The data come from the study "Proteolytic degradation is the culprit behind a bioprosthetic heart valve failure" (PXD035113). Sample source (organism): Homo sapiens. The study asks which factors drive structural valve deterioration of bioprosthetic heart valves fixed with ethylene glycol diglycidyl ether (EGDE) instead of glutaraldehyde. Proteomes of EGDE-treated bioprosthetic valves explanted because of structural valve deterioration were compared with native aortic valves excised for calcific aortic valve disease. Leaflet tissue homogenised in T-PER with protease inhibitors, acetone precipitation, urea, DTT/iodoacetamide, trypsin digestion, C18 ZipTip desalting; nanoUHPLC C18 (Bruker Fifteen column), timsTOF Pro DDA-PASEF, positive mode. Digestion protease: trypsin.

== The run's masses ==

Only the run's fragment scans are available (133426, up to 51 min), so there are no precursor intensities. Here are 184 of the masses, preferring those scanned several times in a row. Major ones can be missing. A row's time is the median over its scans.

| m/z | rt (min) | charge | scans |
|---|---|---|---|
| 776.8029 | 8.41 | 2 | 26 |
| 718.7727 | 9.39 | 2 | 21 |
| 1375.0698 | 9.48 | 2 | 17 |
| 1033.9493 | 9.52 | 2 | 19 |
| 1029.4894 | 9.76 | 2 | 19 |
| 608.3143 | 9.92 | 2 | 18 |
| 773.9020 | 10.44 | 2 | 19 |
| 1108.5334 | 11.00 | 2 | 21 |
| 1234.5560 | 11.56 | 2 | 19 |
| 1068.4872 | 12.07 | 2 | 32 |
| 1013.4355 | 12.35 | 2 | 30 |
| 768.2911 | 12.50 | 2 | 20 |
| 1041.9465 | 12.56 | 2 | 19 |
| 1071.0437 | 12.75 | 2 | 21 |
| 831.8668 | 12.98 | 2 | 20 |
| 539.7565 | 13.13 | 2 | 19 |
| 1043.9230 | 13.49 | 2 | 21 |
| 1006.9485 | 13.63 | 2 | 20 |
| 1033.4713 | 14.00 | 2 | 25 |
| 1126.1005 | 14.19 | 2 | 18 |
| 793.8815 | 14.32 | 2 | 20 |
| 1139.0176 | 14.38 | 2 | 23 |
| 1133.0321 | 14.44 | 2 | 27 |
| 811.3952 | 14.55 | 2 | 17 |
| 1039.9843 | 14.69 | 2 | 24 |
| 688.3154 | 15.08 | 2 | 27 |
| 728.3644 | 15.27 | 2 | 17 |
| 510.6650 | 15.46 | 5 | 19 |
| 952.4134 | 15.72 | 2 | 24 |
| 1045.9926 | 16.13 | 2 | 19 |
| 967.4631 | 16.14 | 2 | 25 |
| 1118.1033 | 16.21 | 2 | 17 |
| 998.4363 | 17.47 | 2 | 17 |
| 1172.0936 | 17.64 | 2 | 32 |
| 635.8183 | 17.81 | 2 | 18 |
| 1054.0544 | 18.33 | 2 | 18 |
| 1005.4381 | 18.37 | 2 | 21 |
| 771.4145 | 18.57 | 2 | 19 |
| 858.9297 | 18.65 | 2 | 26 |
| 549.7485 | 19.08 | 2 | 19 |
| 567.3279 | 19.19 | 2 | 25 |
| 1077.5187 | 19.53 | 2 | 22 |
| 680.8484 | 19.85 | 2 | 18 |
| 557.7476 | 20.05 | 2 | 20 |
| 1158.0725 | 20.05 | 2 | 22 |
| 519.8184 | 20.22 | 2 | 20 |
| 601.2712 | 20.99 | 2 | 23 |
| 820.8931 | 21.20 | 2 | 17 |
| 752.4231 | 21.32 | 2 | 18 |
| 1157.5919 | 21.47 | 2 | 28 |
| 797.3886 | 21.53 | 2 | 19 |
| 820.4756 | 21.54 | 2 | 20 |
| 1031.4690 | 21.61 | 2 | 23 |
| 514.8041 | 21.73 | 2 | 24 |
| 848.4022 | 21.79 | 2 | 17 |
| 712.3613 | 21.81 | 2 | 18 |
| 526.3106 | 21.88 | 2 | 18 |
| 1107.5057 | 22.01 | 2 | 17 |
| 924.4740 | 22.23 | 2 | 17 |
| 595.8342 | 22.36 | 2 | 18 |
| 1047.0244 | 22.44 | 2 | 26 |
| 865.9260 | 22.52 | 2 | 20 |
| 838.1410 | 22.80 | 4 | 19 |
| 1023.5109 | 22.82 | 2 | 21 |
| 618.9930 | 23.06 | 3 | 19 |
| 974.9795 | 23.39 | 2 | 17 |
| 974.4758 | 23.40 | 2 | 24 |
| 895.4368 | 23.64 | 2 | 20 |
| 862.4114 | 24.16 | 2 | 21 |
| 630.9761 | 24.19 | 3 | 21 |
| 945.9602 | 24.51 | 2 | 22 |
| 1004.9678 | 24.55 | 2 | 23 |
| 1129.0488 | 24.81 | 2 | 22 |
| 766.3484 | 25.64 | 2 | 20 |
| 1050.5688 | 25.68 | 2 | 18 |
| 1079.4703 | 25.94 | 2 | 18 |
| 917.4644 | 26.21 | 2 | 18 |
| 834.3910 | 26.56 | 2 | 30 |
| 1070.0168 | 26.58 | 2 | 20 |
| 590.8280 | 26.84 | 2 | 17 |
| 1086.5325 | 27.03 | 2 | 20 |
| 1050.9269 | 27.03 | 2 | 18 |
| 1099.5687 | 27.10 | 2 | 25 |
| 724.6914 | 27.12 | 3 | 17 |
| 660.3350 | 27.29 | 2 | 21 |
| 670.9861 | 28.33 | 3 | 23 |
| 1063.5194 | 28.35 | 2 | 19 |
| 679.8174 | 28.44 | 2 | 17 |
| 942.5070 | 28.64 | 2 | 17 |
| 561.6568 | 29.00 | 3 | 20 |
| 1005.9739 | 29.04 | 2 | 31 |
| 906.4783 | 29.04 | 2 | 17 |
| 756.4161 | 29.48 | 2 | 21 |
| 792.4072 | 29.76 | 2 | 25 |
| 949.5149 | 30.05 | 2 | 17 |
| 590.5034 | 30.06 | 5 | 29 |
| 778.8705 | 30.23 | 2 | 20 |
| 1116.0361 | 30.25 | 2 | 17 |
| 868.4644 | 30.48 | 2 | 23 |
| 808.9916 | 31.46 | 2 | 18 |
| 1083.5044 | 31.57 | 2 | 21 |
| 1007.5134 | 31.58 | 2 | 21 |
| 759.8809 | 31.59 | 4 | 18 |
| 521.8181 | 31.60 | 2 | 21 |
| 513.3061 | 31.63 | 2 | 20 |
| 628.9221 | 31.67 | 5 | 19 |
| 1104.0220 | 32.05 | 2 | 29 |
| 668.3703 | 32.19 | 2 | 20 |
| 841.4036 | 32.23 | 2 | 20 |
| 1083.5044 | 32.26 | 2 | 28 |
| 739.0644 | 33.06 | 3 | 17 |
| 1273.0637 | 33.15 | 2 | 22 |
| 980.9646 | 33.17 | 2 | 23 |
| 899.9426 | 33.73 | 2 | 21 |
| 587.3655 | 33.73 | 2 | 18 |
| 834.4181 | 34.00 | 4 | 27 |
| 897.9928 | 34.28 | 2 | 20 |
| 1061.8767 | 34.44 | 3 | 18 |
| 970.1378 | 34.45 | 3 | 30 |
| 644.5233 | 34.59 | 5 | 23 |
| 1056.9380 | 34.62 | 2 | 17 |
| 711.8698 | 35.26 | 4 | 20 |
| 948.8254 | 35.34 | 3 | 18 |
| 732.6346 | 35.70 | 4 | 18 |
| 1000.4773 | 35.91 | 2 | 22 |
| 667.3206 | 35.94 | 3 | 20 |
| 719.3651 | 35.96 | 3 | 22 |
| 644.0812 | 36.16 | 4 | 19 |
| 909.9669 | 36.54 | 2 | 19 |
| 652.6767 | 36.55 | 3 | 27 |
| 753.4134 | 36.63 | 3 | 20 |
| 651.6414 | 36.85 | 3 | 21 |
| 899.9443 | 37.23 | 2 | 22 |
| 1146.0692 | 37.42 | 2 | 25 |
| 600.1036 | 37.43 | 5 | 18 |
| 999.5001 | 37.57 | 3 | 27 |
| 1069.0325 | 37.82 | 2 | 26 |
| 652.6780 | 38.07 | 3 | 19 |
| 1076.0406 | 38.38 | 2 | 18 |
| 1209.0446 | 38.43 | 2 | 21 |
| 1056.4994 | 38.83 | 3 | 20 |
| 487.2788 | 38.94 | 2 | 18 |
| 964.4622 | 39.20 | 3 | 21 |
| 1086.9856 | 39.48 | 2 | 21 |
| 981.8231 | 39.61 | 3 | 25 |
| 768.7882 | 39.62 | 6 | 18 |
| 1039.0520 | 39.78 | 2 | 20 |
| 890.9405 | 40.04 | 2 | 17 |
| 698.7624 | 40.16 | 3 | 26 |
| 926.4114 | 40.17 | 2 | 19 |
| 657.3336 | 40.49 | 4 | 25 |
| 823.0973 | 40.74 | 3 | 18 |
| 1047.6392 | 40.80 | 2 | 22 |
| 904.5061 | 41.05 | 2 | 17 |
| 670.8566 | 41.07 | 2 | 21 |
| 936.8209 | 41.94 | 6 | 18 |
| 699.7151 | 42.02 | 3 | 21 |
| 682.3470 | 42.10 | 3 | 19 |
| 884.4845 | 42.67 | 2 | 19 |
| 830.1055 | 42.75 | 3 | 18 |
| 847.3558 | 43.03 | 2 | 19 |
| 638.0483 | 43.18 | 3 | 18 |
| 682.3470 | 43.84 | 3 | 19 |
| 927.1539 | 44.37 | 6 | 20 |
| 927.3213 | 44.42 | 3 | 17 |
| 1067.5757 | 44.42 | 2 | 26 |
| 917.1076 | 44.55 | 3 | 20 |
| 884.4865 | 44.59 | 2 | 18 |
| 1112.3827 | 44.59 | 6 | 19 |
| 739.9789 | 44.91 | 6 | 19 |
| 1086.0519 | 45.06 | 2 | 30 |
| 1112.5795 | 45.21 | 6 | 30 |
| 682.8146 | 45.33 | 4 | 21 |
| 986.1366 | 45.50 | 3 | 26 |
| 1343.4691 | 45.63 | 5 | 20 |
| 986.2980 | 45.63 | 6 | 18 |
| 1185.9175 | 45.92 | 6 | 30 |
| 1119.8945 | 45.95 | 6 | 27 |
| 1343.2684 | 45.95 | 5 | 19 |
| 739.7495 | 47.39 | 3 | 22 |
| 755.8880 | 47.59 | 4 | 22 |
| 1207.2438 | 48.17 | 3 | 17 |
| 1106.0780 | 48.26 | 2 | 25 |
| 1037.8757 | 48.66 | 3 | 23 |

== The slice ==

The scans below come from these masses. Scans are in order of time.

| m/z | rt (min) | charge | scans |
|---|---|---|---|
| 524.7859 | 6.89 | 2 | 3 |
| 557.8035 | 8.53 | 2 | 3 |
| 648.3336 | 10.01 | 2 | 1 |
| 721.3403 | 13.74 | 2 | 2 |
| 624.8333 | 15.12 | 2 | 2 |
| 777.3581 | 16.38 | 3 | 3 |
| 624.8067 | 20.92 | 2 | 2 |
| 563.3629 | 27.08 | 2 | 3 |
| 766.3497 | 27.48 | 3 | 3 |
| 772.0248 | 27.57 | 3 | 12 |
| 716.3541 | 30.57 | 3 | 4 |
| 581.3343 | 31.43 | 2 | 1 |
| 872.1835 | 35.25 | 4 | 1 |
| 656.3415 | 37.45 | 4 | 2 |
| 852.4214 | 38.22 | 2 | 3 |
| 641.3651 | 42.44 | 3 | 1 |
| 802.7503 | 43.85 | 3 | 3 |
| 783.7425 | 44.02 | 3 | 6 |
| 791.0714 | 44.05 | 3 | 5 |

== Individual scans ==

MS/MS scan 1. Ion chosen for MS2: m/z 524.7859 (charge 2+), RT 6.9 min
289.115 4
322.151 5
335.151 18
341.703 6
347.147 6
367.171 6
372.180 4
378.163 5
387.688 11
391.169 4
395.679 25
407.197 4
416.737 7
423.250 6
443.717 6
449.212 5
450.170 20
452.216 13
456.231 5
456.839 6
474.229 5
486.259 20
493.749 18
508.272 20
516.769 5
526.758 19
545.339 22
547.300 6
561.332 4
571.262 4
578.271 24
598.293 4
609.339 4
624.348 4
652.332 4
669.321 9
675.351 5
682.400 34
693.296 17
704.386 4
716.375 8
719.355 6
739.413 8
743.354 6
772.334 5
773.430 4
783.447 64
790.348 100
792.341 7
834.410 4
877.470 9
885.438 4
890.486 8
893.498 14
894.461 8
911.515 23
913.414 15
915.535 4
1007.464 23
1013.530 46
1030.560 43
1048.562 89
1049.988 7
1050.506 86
Best candidate: HQTHGSLLR
Certainty: 98%
What each peak is: 545.34 [y(5)], 682.40 [y(6) +H], 341.70 [y(6)²⁺], 783.45 [y(7) +T], 911.52 [y(8) +Q], 367.17 [b(3) +HQT], 893.50 [y(8)-H2O], 743.35 [b(7)-H2O], 372.18 [b(7)-H2O²⁺], 1048.56 [prec]

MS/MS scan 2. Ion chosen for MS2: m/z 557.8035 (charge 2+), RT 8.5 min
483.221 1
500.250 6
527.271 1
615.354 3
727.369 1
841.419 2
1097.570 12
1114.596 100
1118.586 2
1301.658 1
Best candidate: RVEDQVNVR
Certainty: 90%
What each peak is: 615.35 [y(5)], 500.25 [b(4)], 727.37 [b(6) +QV], 841.42 [b(7) +N], 483.22 [b(4)-NH3], 1114.60 [prec]

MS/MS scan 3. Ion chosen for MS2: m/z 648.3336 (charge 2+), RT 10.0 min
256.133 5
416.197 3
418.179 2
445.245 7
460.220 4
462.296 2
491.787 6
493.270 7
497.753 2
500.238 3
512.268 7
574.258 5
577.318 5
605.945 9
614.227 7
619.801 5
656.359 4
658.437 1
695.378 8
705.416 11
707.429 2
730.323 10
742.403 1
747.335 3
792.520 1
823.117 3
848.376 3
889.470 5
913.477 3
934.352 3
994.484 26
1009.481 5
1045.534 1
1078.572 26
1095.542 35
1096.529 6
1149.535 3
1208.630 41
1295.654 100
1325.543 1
Best candidate: SLTC[+57.0215]EKDTLTK
Certainty: 90%
What each peak is: 462.30 [y(4)], 577.32 [y(5) +D], 705.42 [y(6) +K], 994.48 [y(8) +C[+57.0215]E], 497.75 [y(8)²⁺], 1095.54 [y(9) +T], 1208.63 [y(10) +L], 1149.54 [b(10)], 1295.65 [prec], 418.18 [int. C[+57.0215]EK]

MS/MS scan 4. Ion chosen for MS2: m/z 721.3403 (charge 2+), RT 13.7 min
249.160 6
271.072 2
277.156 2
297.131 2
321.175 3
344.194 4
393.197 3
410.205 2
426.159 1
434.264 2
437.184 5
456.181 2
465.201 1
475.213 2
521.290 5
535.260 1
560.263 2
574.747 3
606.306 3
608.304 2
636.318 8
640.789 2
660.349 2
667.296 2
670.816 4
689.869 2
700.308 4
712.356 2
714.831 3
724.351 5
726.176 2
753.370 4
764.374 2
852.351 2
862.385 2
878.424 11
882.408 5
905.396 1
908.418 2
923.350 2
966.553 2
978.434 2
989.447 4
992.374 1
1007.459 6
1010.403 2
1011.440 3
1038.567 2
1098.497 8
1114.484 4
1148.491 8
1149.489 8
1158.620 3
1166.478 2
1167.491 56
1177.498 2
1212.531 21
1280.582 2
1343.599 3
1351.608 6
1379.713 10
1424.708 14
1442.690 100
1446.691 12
Best candidate: TKNSEEFAAAMSR
Certainty: 90%
What each peak is: 393.20 [y(3) +MSR], 535.26 [y(5) +AA], 606.31 [y(6) +A], 753.37 [y(7) +F], 882.41 [y(8) +E], 1011.44 [y(9) +E], 1098.50 [y(10) +S], 1212.53 [y(11) +N], 670.82 [y(12)²⁺ +K], 344.19 [b(3) +TKN], 560.26 [b(5) +SE], 978.43 [b(9)]
Apparently also in the isolation window: YIC[+57.0215]ENQDSISSK, 2+, precursor 722.32. Ions: 277.16 [b(2)], 321.18 [y(3)], 437.18 [b(3)], 521.29 [y(5)], 636.32 [y(6)], 764.37 [y(7)], 878.42 [y(8)], 923.35 [b(7)], 1007.46 [y(9)], 1167.49 [y(10)], 1280.58 [y(11)]

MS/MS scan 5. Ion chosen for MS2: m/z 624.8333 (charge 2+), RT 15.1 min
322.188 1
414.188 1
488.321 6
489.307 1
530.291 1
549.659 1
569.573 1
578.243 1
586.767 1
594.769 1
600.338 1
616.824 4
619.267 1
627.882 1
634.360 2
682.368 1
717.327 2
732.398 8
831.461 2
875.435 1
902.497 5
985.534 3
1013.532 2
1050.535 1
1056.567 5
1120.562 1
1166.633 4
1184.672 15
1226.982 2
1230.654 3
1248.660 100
Best candidate: KAM[+15.9949]AVEDIISR
Certainty: 90%
What each peak is: 488.32 [y(4)], 732.40 [y(6) +ED], 831.46 [y(7) +V], 902.50 [y(8) +A], 1120.56 [y(10) +AM[+15.9949]], 985.53 [y(9)-CH4SO], 1056.57 [y(10)-CH4SO], 1248.66 [prec]

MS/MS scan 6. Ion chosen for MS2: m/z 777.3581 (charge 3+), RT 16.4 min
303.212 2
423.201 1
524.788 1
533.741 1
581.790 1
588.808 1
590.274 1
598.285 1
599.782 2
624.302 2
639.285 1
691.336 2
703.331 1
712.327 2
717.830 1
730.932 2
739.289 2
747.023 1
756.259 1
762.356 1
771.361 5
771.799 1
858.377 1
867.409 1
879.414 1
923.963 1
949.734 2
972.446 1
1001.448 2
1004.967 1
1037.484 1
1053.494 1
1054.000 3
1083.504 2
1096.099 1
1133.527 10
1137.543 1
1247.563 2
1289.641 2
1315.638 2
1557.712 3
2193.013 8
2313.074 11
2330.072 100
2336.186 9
Best candidate: HSVC[+57.0215]IN[+0.9840]GKWNPEVDC[+57.0215]TEKR
Certainty: 75%
What each peak is: 303.21 [y(2) +KR], 1133.53 [y(9)], 1247.56 [y(10) +N], 867.41 [y(14)²⁺], 1053.49 [y(17)²⁺ +VC[+57.0215]I], 2193.01 [y(18) +S], 1083.50 [b(9)], 712.33 [b(12)²⁺ +NPE], 879.41 [b(8)-H2O], 533.74 [b(9)-NH3²⁺], 590.27 [b(10)-H2O²⁺], 639.29 [b(11)-NH3²⁺], 771.36 [prec-H2O³⁺], 2330.07 [prec]

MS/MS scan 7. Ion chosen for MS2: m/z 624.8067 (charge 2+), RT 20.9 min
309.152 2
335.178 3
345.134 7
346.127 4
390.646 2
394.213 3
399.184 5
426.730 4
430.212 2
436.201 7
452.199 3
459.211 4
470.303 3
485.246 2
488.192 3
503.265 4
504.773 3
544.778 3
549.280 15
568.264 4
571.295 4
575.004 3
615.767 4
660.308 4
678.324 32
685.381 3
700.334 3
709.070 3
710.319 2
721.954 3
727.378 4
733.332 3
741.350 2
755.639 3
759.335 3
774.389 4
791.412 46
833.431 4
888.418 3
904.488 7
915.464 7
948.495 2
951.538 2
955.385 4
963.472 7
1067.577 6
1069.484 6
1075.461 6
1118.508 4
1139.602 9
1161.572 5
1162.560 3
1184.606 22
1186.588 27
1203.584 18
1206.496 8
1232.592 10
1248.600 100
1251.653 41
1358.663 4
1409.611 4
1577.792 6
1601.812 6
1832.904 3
Best candidate: NT[-18.0106]M[+15.9949]ILEIC[+57.0215]TR
Certainty: 90%
What each peak is: 436.20 [y(3) +C[+57.0215]TR], 549.28 [y(4) +I], 678.32 [y(5) +E], 791.41 [y(6) +L], 904.49 [y(7) +I], 571.30 [b(5)], 700.33 [b(6) +E], 660.31 [y(5)-H2O], 774.39 [y(6)-NH3]

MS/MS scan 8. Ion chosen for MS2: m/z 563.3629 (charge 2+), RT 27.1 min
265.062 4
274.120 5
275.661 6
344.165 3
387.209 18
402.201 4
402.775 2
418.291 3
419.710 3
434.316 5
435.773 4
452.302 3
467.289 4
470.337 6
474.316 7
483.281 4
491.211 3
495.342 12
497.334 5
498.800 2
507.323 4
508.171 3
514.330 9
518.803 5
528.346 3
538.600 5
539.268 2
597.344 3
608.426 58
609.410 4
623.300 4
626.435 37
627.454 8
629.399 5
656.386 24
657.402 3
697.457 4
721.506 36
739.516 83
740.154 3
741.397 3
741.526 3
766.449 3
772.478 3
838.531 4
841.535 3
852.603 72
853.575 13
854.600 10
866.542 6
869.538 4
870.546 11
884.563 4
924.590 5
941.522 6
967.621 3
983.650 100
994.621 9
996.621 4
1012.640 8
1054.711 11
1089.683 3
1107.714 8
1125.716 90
Best candidate: AAMLIRPLKL
Certainty: 99%
What each peak is: 470.34 [y(4)], 626.44 [y(5) +R], 739.52 [y(6) +I], 852.60 [y(7) +L], 983.65 [y(8) +M], 274.12 [b(3) +AAM], 387.21 [b(4) +L], 656.39 [b(6) +IR], 866.54 [b(8) +PL], 994.62 [b(9) +K], 609.41 [y(5)-NH3], 418.29 [y(7)-NH3²⁺], 838.53 [a(8)], 1125.72 [prec], 495.34 [int. RPLK]

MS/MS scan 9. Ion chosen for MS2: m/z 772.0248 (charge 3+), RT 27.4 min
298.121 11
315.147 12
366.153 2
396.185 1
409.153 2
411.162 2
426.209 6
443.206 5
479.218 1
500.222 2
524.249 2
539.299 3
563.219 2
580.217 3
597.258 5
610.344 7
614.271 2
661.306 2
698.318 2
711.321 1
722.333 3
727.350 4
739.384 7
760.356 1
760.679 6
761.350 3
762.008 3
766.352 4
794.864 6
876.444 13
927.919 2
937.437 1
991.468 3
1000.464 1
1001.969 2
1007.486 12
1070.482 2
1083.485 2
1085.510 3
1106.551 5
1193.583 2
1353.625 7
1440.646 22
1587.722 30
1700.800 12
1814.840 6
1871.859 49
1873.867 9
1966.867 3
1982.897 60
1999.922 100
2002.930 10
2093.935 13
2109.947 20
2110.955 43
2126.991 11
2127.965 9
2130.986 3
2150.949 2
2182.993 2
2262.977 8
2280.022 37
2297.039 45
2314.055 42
Best candidate: WQQGNIFSC[+57.0215]SVMHEALHNR
Certainty: 99%
What each peak is: 539.30 [y(4)], 610.34 [y(5) +A], 739.38 [y(6) +E], 876.44 [y(7) +H], 1007.49 [y(8) +M], 1106.55 [y(9) +V], 1193.58 [y(10) +S], 1353.63 [y(11) +C[+57.0215]], 1440.65 [y(12) +S], 1587.72 [y(13) +F], 1700.80 [y(14) +I], 1814.84 [y(15) +N], 1871.86 [y(16) +G], 1999.92 [y(17) +Q], 1000.46 [y(17)²⁺], 2127.97 [y(18) +Q], 315.15 [b(2) +WQ], 443.21 [b(3) +Q], 500.22 [b(4) +G], 614.27 [b(5) +N], 727.35 [b(6) +I], 1070.48 [b(18)²⁺], 927.92 [y(16)-NH3²⁺], 1982.90 [y(17)-NH3], 991.47 [y(17)-H2O²⁺], 2109.95 [y(18)-H2O], 2110.96 [y(18)-NH3], 298.12 [b(2)-NH3], 766.35 [prec-NH3³⁺], 2314.06 [prec]

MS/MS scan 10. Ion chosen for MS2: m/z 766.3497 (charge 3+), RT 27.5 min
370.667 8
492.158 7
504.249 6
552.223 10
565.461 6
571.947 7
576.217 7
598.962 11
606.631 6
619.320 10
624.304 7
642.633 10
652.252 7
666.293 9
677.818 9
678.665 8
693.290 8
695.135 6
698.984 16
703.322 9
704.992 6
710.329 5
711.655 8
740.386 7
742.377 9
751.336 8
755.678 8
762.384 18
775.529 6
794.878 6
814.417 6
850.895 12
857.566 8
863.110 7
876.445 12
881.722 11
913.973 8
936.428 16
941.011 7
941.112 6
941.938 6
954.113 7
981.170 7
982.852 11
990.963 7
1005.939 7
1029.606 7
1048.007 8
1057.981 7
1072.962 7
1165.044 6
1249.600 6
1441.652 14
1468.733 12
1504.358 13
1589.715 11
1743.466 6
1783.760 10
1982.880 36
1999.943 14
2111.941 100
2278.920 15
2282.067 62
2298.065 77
Best candidate: WQ[-17.0265]QGNIFSC[+57.0215]SVMHEALHNR
Certainty: 20%
Other possibilities: WQQ[-17.0265]GNIFSC[+57.0215]SVMHEALHNR (confidence 20%)
What each peak is under the best match: 876.45 [y(7)], 504.25 [y(8)²⁺ +M], 850.90 [y(14)²⁺], 1999.94 [y(17) +QGN], 710.33 [b(6)], 936.43 [b(16)²⁺], 1982.88 [y(17)-NH3], 693.29 [b(6)-NH3]

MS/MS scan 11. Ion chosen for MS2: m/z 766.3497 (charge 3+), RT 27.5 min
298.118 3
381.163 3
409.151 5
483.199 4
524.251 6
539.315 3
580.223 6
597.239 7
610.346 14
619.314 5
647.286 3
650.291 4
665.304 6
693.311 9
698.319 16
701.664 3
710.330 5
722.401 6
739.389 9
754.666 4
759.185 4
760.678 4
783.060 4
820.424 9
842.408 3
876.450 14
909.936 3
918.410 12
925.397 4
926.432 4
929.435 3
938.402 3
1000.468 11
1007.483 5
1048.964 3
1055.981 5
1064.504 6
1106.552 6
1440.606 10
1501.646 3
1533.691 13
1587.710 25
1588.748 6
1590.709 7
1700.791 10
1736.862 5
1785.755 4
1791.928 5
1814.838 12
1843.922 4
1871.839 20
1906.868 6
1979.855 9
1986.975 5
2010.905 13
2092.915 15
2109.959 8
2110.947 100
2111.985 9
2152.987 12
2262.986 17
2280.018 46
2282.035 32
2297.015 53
Relative to scan 9, the neutral mass is about 17.03 Da lighter. Shared peaks include scan 9's y(6), y(7), y(8), y(9), y(13), y(14), y(15) and y(17)²⁺. Moved by the same mass: scan 9's b(2) to 298.12, b(4) to 483.20, b(5) to 597.24, b(6) to 710.33, y(18) to 2110.95.
Best candidate: WQ[-17.0265]QGNIFSC[+57.0215]SVMHEALHNR
Certainty: 65%
Other possibilities: WQQ[-17.0265]GNIFSC[+57.0215]SVMHEALHNR (confidence 5%)
What each peak is under the best match: 539.32 [y(4)], 610.35 [y(5) +A], 739.39 [y(6) +E], 876.45 [y(7) +H], 1007.48 [y(8) +M], 1106.55 [y(9) +V], 1587.71 [y(13)], 1700.79 [y(14) +I], 1814.84 [y(15) +N], 1000.47 [y(17)²⁺ +QG], 2110.95 [y(18) +Q[-17.0265]], 1055.98 [y(18)²⁺], 298.12 [b(2) +WQ[-17.0265]], 483.20 [b(4) +QG], 597.24 [b(5) +N], 710.33 [b(6) +I], 1871.84 [b(16)], 2092.92 [y(18)-H2O], 409.15 [b(3)-NH3], 580.22 [b(5)-NH3], 693.31 [b(6)-NH3], 926.43 [b(8)-H2O], 760.68 [prec-NH3³⁺]

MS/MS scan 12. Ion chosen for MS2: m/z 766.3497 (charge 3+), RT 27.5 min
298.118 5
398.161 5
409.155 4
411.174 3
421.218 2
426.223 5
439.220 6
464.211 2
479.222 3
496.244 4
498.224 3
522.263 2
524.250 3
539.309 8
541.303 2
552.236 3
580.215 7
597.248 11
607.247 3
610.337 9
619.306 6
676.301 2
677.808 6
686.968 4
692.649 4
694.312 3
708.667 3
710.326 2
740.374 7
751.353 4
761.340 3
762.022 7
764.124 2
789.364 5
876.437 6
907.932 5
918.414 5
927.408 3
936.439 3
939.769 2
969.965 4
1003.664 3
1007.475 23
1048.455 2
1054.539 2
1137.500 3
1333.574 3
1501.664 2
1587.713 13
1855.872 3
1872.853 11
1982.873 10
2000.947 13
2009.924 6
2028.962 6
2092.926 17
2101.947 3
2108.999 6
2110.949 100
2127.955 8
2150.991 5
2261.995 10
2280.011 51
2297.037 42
Best candidate: WQ[-17.0265]QGNIFSC[+57.0215]SVMHEALHNR
Certainty: 40%
Other possibilities: WQQ[-17.0265]GNIFSC[+57.0215]SVMHEALHNR (confidence 35%)
What each peak is under the best match: 426.22 [y(3) +HNR], 539.31 [y(4) +L], 610.34 [y(5) +A], 876.44 [y(7) +HE], 1007.48 [y(8) +M], 1587.71 [y(13)], 907.93 [y(15)²⁺ +NI], 936.44 [y(16)²⁺ +G], 2110.95 [y(18) +Q[-17.0265]Q], 298.12 [b(2) +WQ[-17.0265]], 597.25 [b(5) +QGN], 710.33 [b(6) +I], 1982.87 [y(17)-NH3], 2092.93 [y(18)-H2O], 409.16 [b(3)-NH3], 580.22 [b(5)-NH3], 927.41 [b(8)-NH3], 2297.04 [prec]

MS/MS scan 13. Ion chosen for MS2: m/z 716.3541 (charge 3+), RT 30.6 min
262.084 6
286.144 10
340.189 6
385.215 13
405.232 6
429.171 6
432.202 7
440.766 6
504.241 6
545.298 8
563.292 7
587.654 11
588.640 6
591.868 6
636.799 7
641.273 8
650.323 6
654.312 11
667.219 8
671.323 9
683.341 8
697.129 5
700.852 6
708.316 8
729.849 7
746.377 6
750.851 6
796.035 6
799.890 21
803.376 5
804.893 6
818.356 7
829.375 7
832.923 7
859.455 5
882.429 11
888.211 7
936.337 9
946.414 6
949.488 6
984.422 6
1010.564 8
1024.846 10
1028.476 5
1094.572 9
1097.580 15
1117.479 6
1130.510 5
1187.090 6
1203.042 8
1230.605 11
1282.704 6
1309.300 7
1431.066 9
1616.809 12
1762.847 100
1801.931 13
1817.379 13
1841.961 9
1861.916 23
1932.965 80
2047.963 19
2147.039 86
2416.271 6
Best candidate: VDAVFQQEHFFHVFSGPR
Certainty: 90%
What each peak is: 563.29 [y(5)], 1230.61 [y(10)], 1762.85 [y(14)], 1861.92 [y(15) +V], 1932.97 [y(16) +A], 2047.96 [y(17) +D], 286.14 [b(3) +VDA], 385.22 [b(4) +V], 671.32 [y(11)-H2O²⁺], 799.89 [y(13)-NH3²⁺], 2147.04 [prec], 432.20 [int. HFF]

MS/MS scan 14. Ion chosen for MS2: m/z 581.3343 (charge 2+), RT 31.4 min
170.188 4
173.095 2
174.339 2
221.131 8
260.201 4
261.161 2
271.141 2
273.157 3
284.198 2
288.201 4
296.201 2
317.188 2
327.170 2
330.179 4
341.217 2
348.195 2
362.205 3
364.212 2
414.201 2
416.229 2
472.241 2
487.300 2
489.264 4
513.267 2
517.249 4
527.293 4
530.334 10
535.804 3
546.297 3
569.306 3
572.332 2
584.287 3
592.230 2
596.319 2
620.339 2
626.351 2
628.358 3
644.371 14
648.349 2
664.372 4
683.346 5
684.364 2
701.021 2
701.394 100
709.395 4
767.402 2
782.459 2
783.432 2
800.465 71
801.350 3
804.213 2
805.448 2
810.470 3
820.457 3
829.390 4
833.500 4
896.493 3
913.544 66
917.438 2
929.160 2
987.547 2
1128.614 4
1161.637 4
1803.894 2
Best candidate: TFLVGNLEIR
Certainty: 99%
What each peak is: 288.20 [y(2) +IR], 530.33 [y(4) +LE], 644.37 [y(5) +N], 701.39 [y(6) +G], 800.47 [y(7) +V], 913.54 [y(8) +L], 362.21 [b(3) +TFL], 987.55 [b(9)], 626.35 [y(5)-H2O], 684.36 [y(6)-NH3], 782.46 [y(7)-H2O], 783.43 [y(7)-NH3], 221.13 [a(2)], 572.33 [prec-H2O²⁺], 261.16 [int. FL], 271.14 [int. VGN]

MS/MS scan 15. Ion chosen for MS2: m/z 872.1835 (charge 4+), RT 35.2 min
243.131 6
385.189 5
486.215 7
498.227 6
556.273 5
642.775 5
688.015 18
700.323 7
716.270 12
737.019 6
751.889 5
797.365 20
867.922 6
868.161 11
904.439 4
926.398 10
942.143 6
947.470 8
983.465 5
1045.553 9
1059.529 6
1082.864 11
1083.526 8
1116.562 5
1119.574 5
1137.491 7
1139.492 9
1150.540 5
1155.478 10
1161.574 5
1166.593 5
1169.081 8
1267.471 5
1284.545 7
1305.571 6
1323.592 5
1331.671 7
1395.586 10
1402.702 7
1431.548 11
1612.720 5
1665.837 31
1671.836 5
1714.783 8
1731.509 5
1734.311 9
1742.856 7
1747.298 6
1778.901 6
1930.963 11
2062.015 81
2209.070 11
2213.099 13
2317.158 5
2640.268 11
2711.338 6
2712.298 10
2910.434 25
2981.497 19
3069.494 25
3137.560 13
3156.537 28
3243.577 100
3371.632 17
Best candidate: IESSSASLANGHTLDLN[+0.9840]C[+57.0215]LVASQAPHTITWYK
Certainty: 50%
Other possibilities: IESSSASLAN[+0.9840]GHTLDLNC[+57.0215]LVASQAPHTITWYK (confidence 20%); IESSSASLANGHTLDLNC[+57.0215]LVASQAPHTITWYK isolated at M+1 (confidence 5%)
What each peak is under the best match: 1045.55 [y(8)], 1116.56 [y(9) +A], 1331.67 [y(11) +SQ], 1402.70 [y(12) +A], 1059.53 [y(18)²⁺], 1166.59 [y(20)²⁺ +TL], 2640.27 [y(23) +NGH], 2711.34 [y(24) +A], 904.44 [y(24)³⁺], 942.14 [y(25)³⁺ +L], 3069.49 [y(28) +SAS], 3156.54 [y(29) +S], 3243.58 [y(30) +S], 243.13 [b(2) +IE], 2213.10 [y(19)-H2O], 486.22 [b(5)-H2O], 867.92 [prec-NH3⁴⁺]

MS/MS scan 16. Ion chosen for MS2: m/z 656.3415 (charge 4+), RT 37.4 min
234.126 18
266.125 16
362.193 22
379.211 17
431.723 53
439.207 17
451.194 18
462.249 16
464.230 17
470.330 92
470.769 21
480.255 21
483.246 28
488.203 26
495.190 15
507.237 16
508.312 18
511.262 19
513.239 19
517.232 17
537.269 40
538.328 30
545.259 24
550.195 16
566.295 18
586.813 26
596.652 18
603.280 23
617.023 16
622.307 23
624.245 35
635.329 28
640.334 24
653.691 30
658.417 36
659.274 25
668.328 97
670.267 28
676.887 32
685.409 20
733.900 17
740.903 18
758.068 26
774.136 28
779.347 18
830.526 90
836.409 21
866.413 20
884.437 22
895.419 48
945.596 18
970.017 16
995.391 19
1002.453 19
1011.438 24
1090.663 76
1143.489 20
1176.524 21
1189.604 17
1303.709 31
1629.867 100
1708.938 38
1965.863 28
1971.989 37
Best candidate: TLHQGMPEVYNFDFITMKPILK
Certainty: 90%
What each peak is: 470.33 [y(4)], 830.53 [y(7) +TMK], 1090.66 [y(9) +FI], 676.89 [y(11)²⁺ +FD], 733.90 [y(12)²⁺ +N], 1629.87 [y(13) +Y], 480.26 [b(4)], 537.27 [b(5) +G], 668.33 [b(6) +M], 462.25 [b(4)-H2O], 603.28 [int. PEVYN]

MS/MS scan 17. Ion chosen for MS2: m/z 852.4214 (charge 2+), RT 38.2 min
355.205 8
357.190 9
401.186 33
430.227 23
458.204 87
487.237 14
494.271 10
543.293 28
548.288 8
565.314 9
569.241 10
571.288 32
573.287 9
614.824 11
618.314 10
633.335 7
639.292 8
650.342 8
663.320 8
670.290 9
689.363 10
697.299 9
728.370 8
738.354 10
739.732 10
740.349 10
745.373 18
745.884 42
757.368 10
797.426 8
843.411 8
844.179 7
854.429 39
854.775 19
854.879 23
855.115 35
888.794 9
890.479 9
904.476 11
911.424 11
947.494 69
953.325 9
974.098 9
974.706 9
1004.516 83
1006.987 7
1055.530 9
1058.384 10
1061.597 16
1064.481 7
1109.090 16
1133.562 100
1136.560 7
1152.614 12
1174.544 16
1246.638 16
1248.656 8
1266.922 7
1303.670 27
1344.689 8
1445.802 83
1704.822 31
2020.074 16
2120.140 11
Best candidate: DVWGIEGPID[+57.0215]AAFTR
Certainty: 55%
Other possibilities: DVWGIE[+57.0215]GPIDAAFTR (confidence 10%)
What each peak is under the best match: 494.27 [y(4)], 565.31 [y(5) +A], 947.49 [y(8) +PID[+57.0215]], 1004.52 [y(9) +G], 1133.56 [y(10) +E], 1246.64 [y(11) +I], 1303.67 [y(12) +G], 745.37 [y(13)²⁺ +W], 401.19 [b(3) +DVW], 458.20 [b(4) +G], 571.29 [b(5) +I], 548.29 [y(5)-NH3], 614.82 [y(11)-H2O²⁺], 543.29 [a(5)], 843.41 [prec-H2O²⁺], 357.19 [int. WGI]

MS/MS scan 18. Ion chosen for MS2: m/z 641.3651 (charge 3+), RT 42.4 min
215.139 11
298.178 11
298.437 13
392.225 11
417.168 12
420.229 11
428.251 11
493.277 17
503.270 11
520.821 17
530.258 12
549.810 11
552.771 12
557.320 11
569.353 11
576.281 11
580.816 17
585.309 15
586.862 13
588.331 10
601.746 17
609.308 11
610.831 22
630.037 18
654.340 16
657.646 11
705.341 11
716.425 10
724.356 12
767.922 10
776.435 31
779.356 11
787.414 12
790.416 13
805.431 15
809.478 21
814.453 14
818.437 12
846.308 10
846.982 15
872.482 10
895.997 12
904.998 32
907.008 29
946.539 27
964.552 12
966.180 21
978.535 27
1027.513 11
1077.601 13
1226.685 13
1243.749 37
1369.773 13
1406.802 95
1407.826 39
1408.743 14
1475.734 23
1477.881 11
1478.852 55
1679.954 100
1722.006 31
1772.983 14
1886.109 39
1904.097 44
Best candidate: IETTAYALLHLLLHEGK
Certainty: 98%
What each peak is: 809.48 [y(7)], 946.54 [y(8) +H], 586.86 [y(10)²⁺ +LL], 1243.75 [y(11) +A], 1406.80 [y(12) +Y], 1477.88 [y(13) +A], 1679.95 [y(15) +TT], 905.00 [y(16)²⁺ +E], 1226.69 [b(11)], 896.00 [y(16)-H2O²⁺], 215.14 [a(2)], 493.28 [int. LLHE]

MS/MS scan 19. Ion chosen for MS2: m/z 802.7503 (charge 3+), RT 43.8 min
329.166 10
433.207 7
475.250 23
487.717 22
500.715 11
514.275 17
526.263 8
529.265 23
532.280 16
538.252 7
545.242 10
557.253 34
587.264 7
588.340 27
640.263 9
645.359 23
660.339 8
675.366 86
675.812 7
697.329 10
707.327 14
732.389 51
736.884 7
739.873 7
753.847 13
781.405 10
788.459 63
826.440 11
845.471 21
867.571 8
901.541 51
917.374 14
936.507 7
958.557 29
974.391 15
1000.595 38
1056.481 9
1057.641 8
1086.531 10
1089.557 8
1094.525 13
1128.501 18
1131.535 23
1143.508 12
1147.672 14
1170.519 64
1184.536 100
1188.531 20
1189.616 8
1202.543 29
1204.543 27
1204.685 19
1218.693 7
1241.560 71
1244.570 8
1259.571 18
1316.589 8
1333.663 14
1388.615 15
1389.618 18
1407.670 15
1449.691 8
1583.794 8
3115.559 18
Best candidate: [+57.0215]-NNNEKDMALTAFVLISLQEAK
Certainty: 25%
Other possibilities: NNNEK[+57.0215]DMALTAFVLISLQEAK (confidence 20%); NNNEKDM[+57.0215]ALTAFVLISLQEAK (confidence 10%); NNNE[+57.0215]KDMALTAFVLISLQEAK (confidence 10%)
What each peak is under the best match: 475.25 [y(4)], 588.34 [y(5) +L], 675.37 [y(6) +S], 788.46 [y(7) +I], 901.54 [y(8) +L], 1000.60 [y(9) +V], 1147.67 [y(10) +F], 1218.69 [y(11) +A], 974.39 [b(8)], 1188.53 [b(10) +LT], 1259.57 [b(11) +A], 640.26 [b(5)-NH3], 1170.52 [b(10)-H2O], 1241.56 [b(11)-H2O], 1388.62 [b(12)-H2O], 1389.62 [b(12)-NH3], 1086.53 [b(19)-NH3²⁺]

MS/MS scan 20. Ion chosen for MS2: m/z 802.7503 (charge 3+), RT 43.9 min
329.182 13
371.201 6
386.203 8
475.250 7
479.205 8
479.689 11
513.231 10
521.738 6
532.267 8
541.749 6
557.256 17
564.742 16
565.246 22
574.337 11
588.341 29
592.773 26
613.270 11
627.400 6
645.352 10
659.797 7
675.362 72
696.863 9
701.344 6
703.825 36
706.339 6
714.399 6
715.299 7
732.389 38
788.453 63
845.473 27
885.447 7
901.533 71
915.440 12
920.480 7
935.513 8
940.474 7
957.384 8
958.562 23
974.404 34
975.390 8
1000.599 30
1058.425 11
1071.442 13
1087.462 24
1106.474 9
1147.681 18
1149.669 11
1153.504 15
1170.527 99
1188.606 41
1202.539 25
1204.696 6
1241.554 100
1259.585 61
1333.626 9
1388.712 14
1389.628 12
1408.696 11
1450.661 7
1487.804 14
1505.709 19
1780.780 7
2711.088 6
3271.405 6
Best candidate: NNNEKDM[+57.0215]ALTAFVLISLQEAK
Certainty: 60%
What each peak is: 475.25 [y(4)], 588.34 [y(5) +L], 675.36 [y(6) +S], 788.45 [y(7) +I], 901.53 [y(8) +L], 1000.60 [y(9) +V], 1147.68 [y(10) +F], 574.34 [y(10)²⁺], 715.30 [b(6)], 974.40 [b(8) +M[+57.0215]A], 1087.46 [b(9) +L], 1259.59 [b(11) +TA], 703.83 [b(12)²⁺ +F], 1505.71 [b(13) +V], 329.18 [y(3)-H2O], 957.38 [b(8)-NH3], 1170.53 [b(10)-H2O], 1241.55 [b(11)-H2O], 1389.63 [b(12)-NH3]

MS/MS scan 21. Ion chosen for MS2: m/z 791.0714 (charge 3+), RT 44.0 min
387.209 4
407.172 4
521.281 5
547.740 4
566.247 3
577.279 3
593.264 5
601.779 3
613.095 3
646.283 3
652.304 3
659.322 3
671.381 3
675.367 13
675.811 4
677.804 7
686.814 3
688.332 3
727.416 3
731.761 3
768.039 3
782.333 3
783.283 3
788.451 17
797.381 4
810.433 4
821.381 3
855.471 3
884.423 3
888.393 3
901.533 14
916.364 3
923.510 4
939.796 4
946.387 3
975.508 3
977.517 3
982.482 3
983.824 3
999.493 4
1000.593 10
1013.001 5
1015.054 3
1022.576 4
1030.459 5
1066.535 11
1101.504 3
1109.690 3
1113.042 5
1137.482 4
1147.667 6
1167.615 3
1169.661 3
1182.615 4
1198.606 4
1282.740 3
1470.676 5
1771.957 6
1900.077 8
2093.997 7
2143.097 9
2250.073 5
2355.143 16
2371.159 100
Best candidate: unidentified

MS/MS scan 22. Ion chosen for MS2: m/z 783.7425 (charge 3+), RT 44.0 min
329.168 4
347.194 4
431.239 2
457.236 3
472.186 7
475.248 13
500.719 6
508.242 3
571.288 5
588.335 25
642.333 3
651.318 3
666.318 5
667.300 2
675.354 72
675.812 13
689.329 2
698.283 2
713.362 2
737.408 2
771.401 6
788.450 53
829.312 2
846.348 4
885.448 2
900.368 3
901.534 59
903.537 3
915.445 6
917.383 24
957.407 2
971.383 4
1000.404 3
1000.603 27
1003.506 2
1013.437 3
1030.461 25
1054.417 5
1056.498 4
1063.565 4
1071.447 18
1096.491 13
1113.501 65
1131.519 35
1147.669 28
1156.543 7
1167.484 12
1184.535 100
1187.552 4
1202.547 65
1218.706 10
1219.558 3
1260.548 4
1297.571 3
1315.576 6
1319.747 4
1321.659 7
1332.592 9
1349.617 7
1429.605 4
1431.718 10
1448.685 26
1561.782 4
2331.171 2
Best candidate: NNNEKDMALTAFVLISLQEAK
Certainty: 99%
What each peak is: 347.19 [y(3) +EAK], 475.25 [y(4) +Q], 588.34 [y(5) +L], 788.45 [y(7) +IS], 901.53 [y(8) +L], 1000.60 [y(9) +V], 1147.67 [y(10) +F], 1218.71 [y(11) +A], 1319.75 [y(12) +T], 472.19 [b(4)], 846.35 [b(7) +KDM], 917.38 [b(8) +A], 1030.46 [b(9) +L], 1131.52 [b(10) +T], 1202.55 [b(11) +A], 1349.62 [b(12) +F], 1448.69 [b(13) +V], 1561.78 [b(14) +L], 457.24 [y(4)-H2O], 698.28 [b(6)-NH3], 829.31 [b(7)-NH3], 1013.44 [b(9)-NH3], 1113.50 [b(10)-H2O], 1184.54 [b(11)-H2O], 1332.59 [b(12)-NH3]

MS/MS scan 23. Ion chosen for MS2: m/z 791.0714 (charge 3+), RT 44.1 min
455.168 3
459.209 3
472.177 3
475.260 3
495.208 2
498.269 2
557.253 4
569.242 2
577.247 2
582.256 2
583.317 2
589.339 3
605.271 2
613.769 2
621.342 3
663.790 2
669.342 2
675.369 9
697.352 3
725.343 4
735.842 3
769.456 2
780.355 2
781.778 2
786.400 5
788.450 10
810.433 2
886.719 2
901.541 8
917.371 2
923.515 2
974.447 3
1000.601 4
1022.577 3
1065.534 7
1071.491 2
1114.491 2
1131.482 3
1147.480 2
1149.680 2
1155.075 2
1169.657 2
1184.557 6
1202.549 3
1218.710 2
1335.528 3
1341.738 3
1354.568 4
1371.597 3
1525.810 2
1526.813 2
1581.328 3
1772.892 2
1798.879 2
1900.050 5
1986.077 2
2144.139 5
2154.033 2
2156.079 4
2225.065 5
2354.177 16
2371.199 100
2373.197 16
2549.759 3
Best candidate: unidentified

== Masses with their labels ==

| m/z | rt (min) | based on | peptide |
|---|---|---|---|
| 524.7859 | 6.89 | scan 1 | HQTHGSLLR |
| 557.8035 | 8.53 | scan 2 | RVEDQVNVR |
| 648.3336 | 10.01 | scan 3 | SLTC[+57.0215]EKDTLTK |
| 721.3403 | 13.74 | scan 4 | TKNSEEFAAAMSR |
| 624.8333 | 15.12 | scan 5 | KAM[+15.9949]AVEDIISR |
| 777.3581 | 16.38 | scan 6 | HSVC[+57.0215]IN[+0.9840]GKWNPEVDC[+57.0215]TEKR (uncertain) |
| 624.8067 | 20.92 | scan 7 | NT[-18.0106]M[+15.9949]ILEIC[+57.0215]TR |
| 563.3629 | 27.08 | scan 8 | AAMLIRPLKL |
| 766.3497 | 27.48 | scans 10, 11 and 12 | WQ[-17.0265]QGNIFSC[+57.0215]SVMHEALHNR (uncertain) |
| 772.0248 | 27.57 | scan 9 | WQQGNIFSC[+57.0215]SVMHEALHNR |
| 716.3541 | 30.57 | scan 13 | VDAVFQQEHFFHVFSGPR |
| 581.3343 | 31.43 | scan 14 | TFLVGNLEIR |
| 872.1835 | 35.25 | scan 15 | IESSSASLANGHTLDLN[+0.9840]C[+57.0215]LVASQAPHTITWYK (uncertain) |
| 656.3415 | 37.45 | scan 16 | TLHQGMPEVYNFDFITMKPILK |
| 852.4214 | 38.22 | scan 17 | DVWGIEGPID[+57.0215]AAFTR (uncertain) |
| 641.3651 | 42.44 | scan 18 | IETTAYALLHLLLHEGK |
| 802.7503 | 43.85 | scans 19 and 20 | NNNEKDM[+57.0215]ALTAFVLISLQEAK (uncertain) |
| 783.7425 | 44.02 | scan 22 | NNNEKDMALTAFVLISLQEAK |
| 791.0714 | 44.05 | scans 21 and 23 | unlabelled |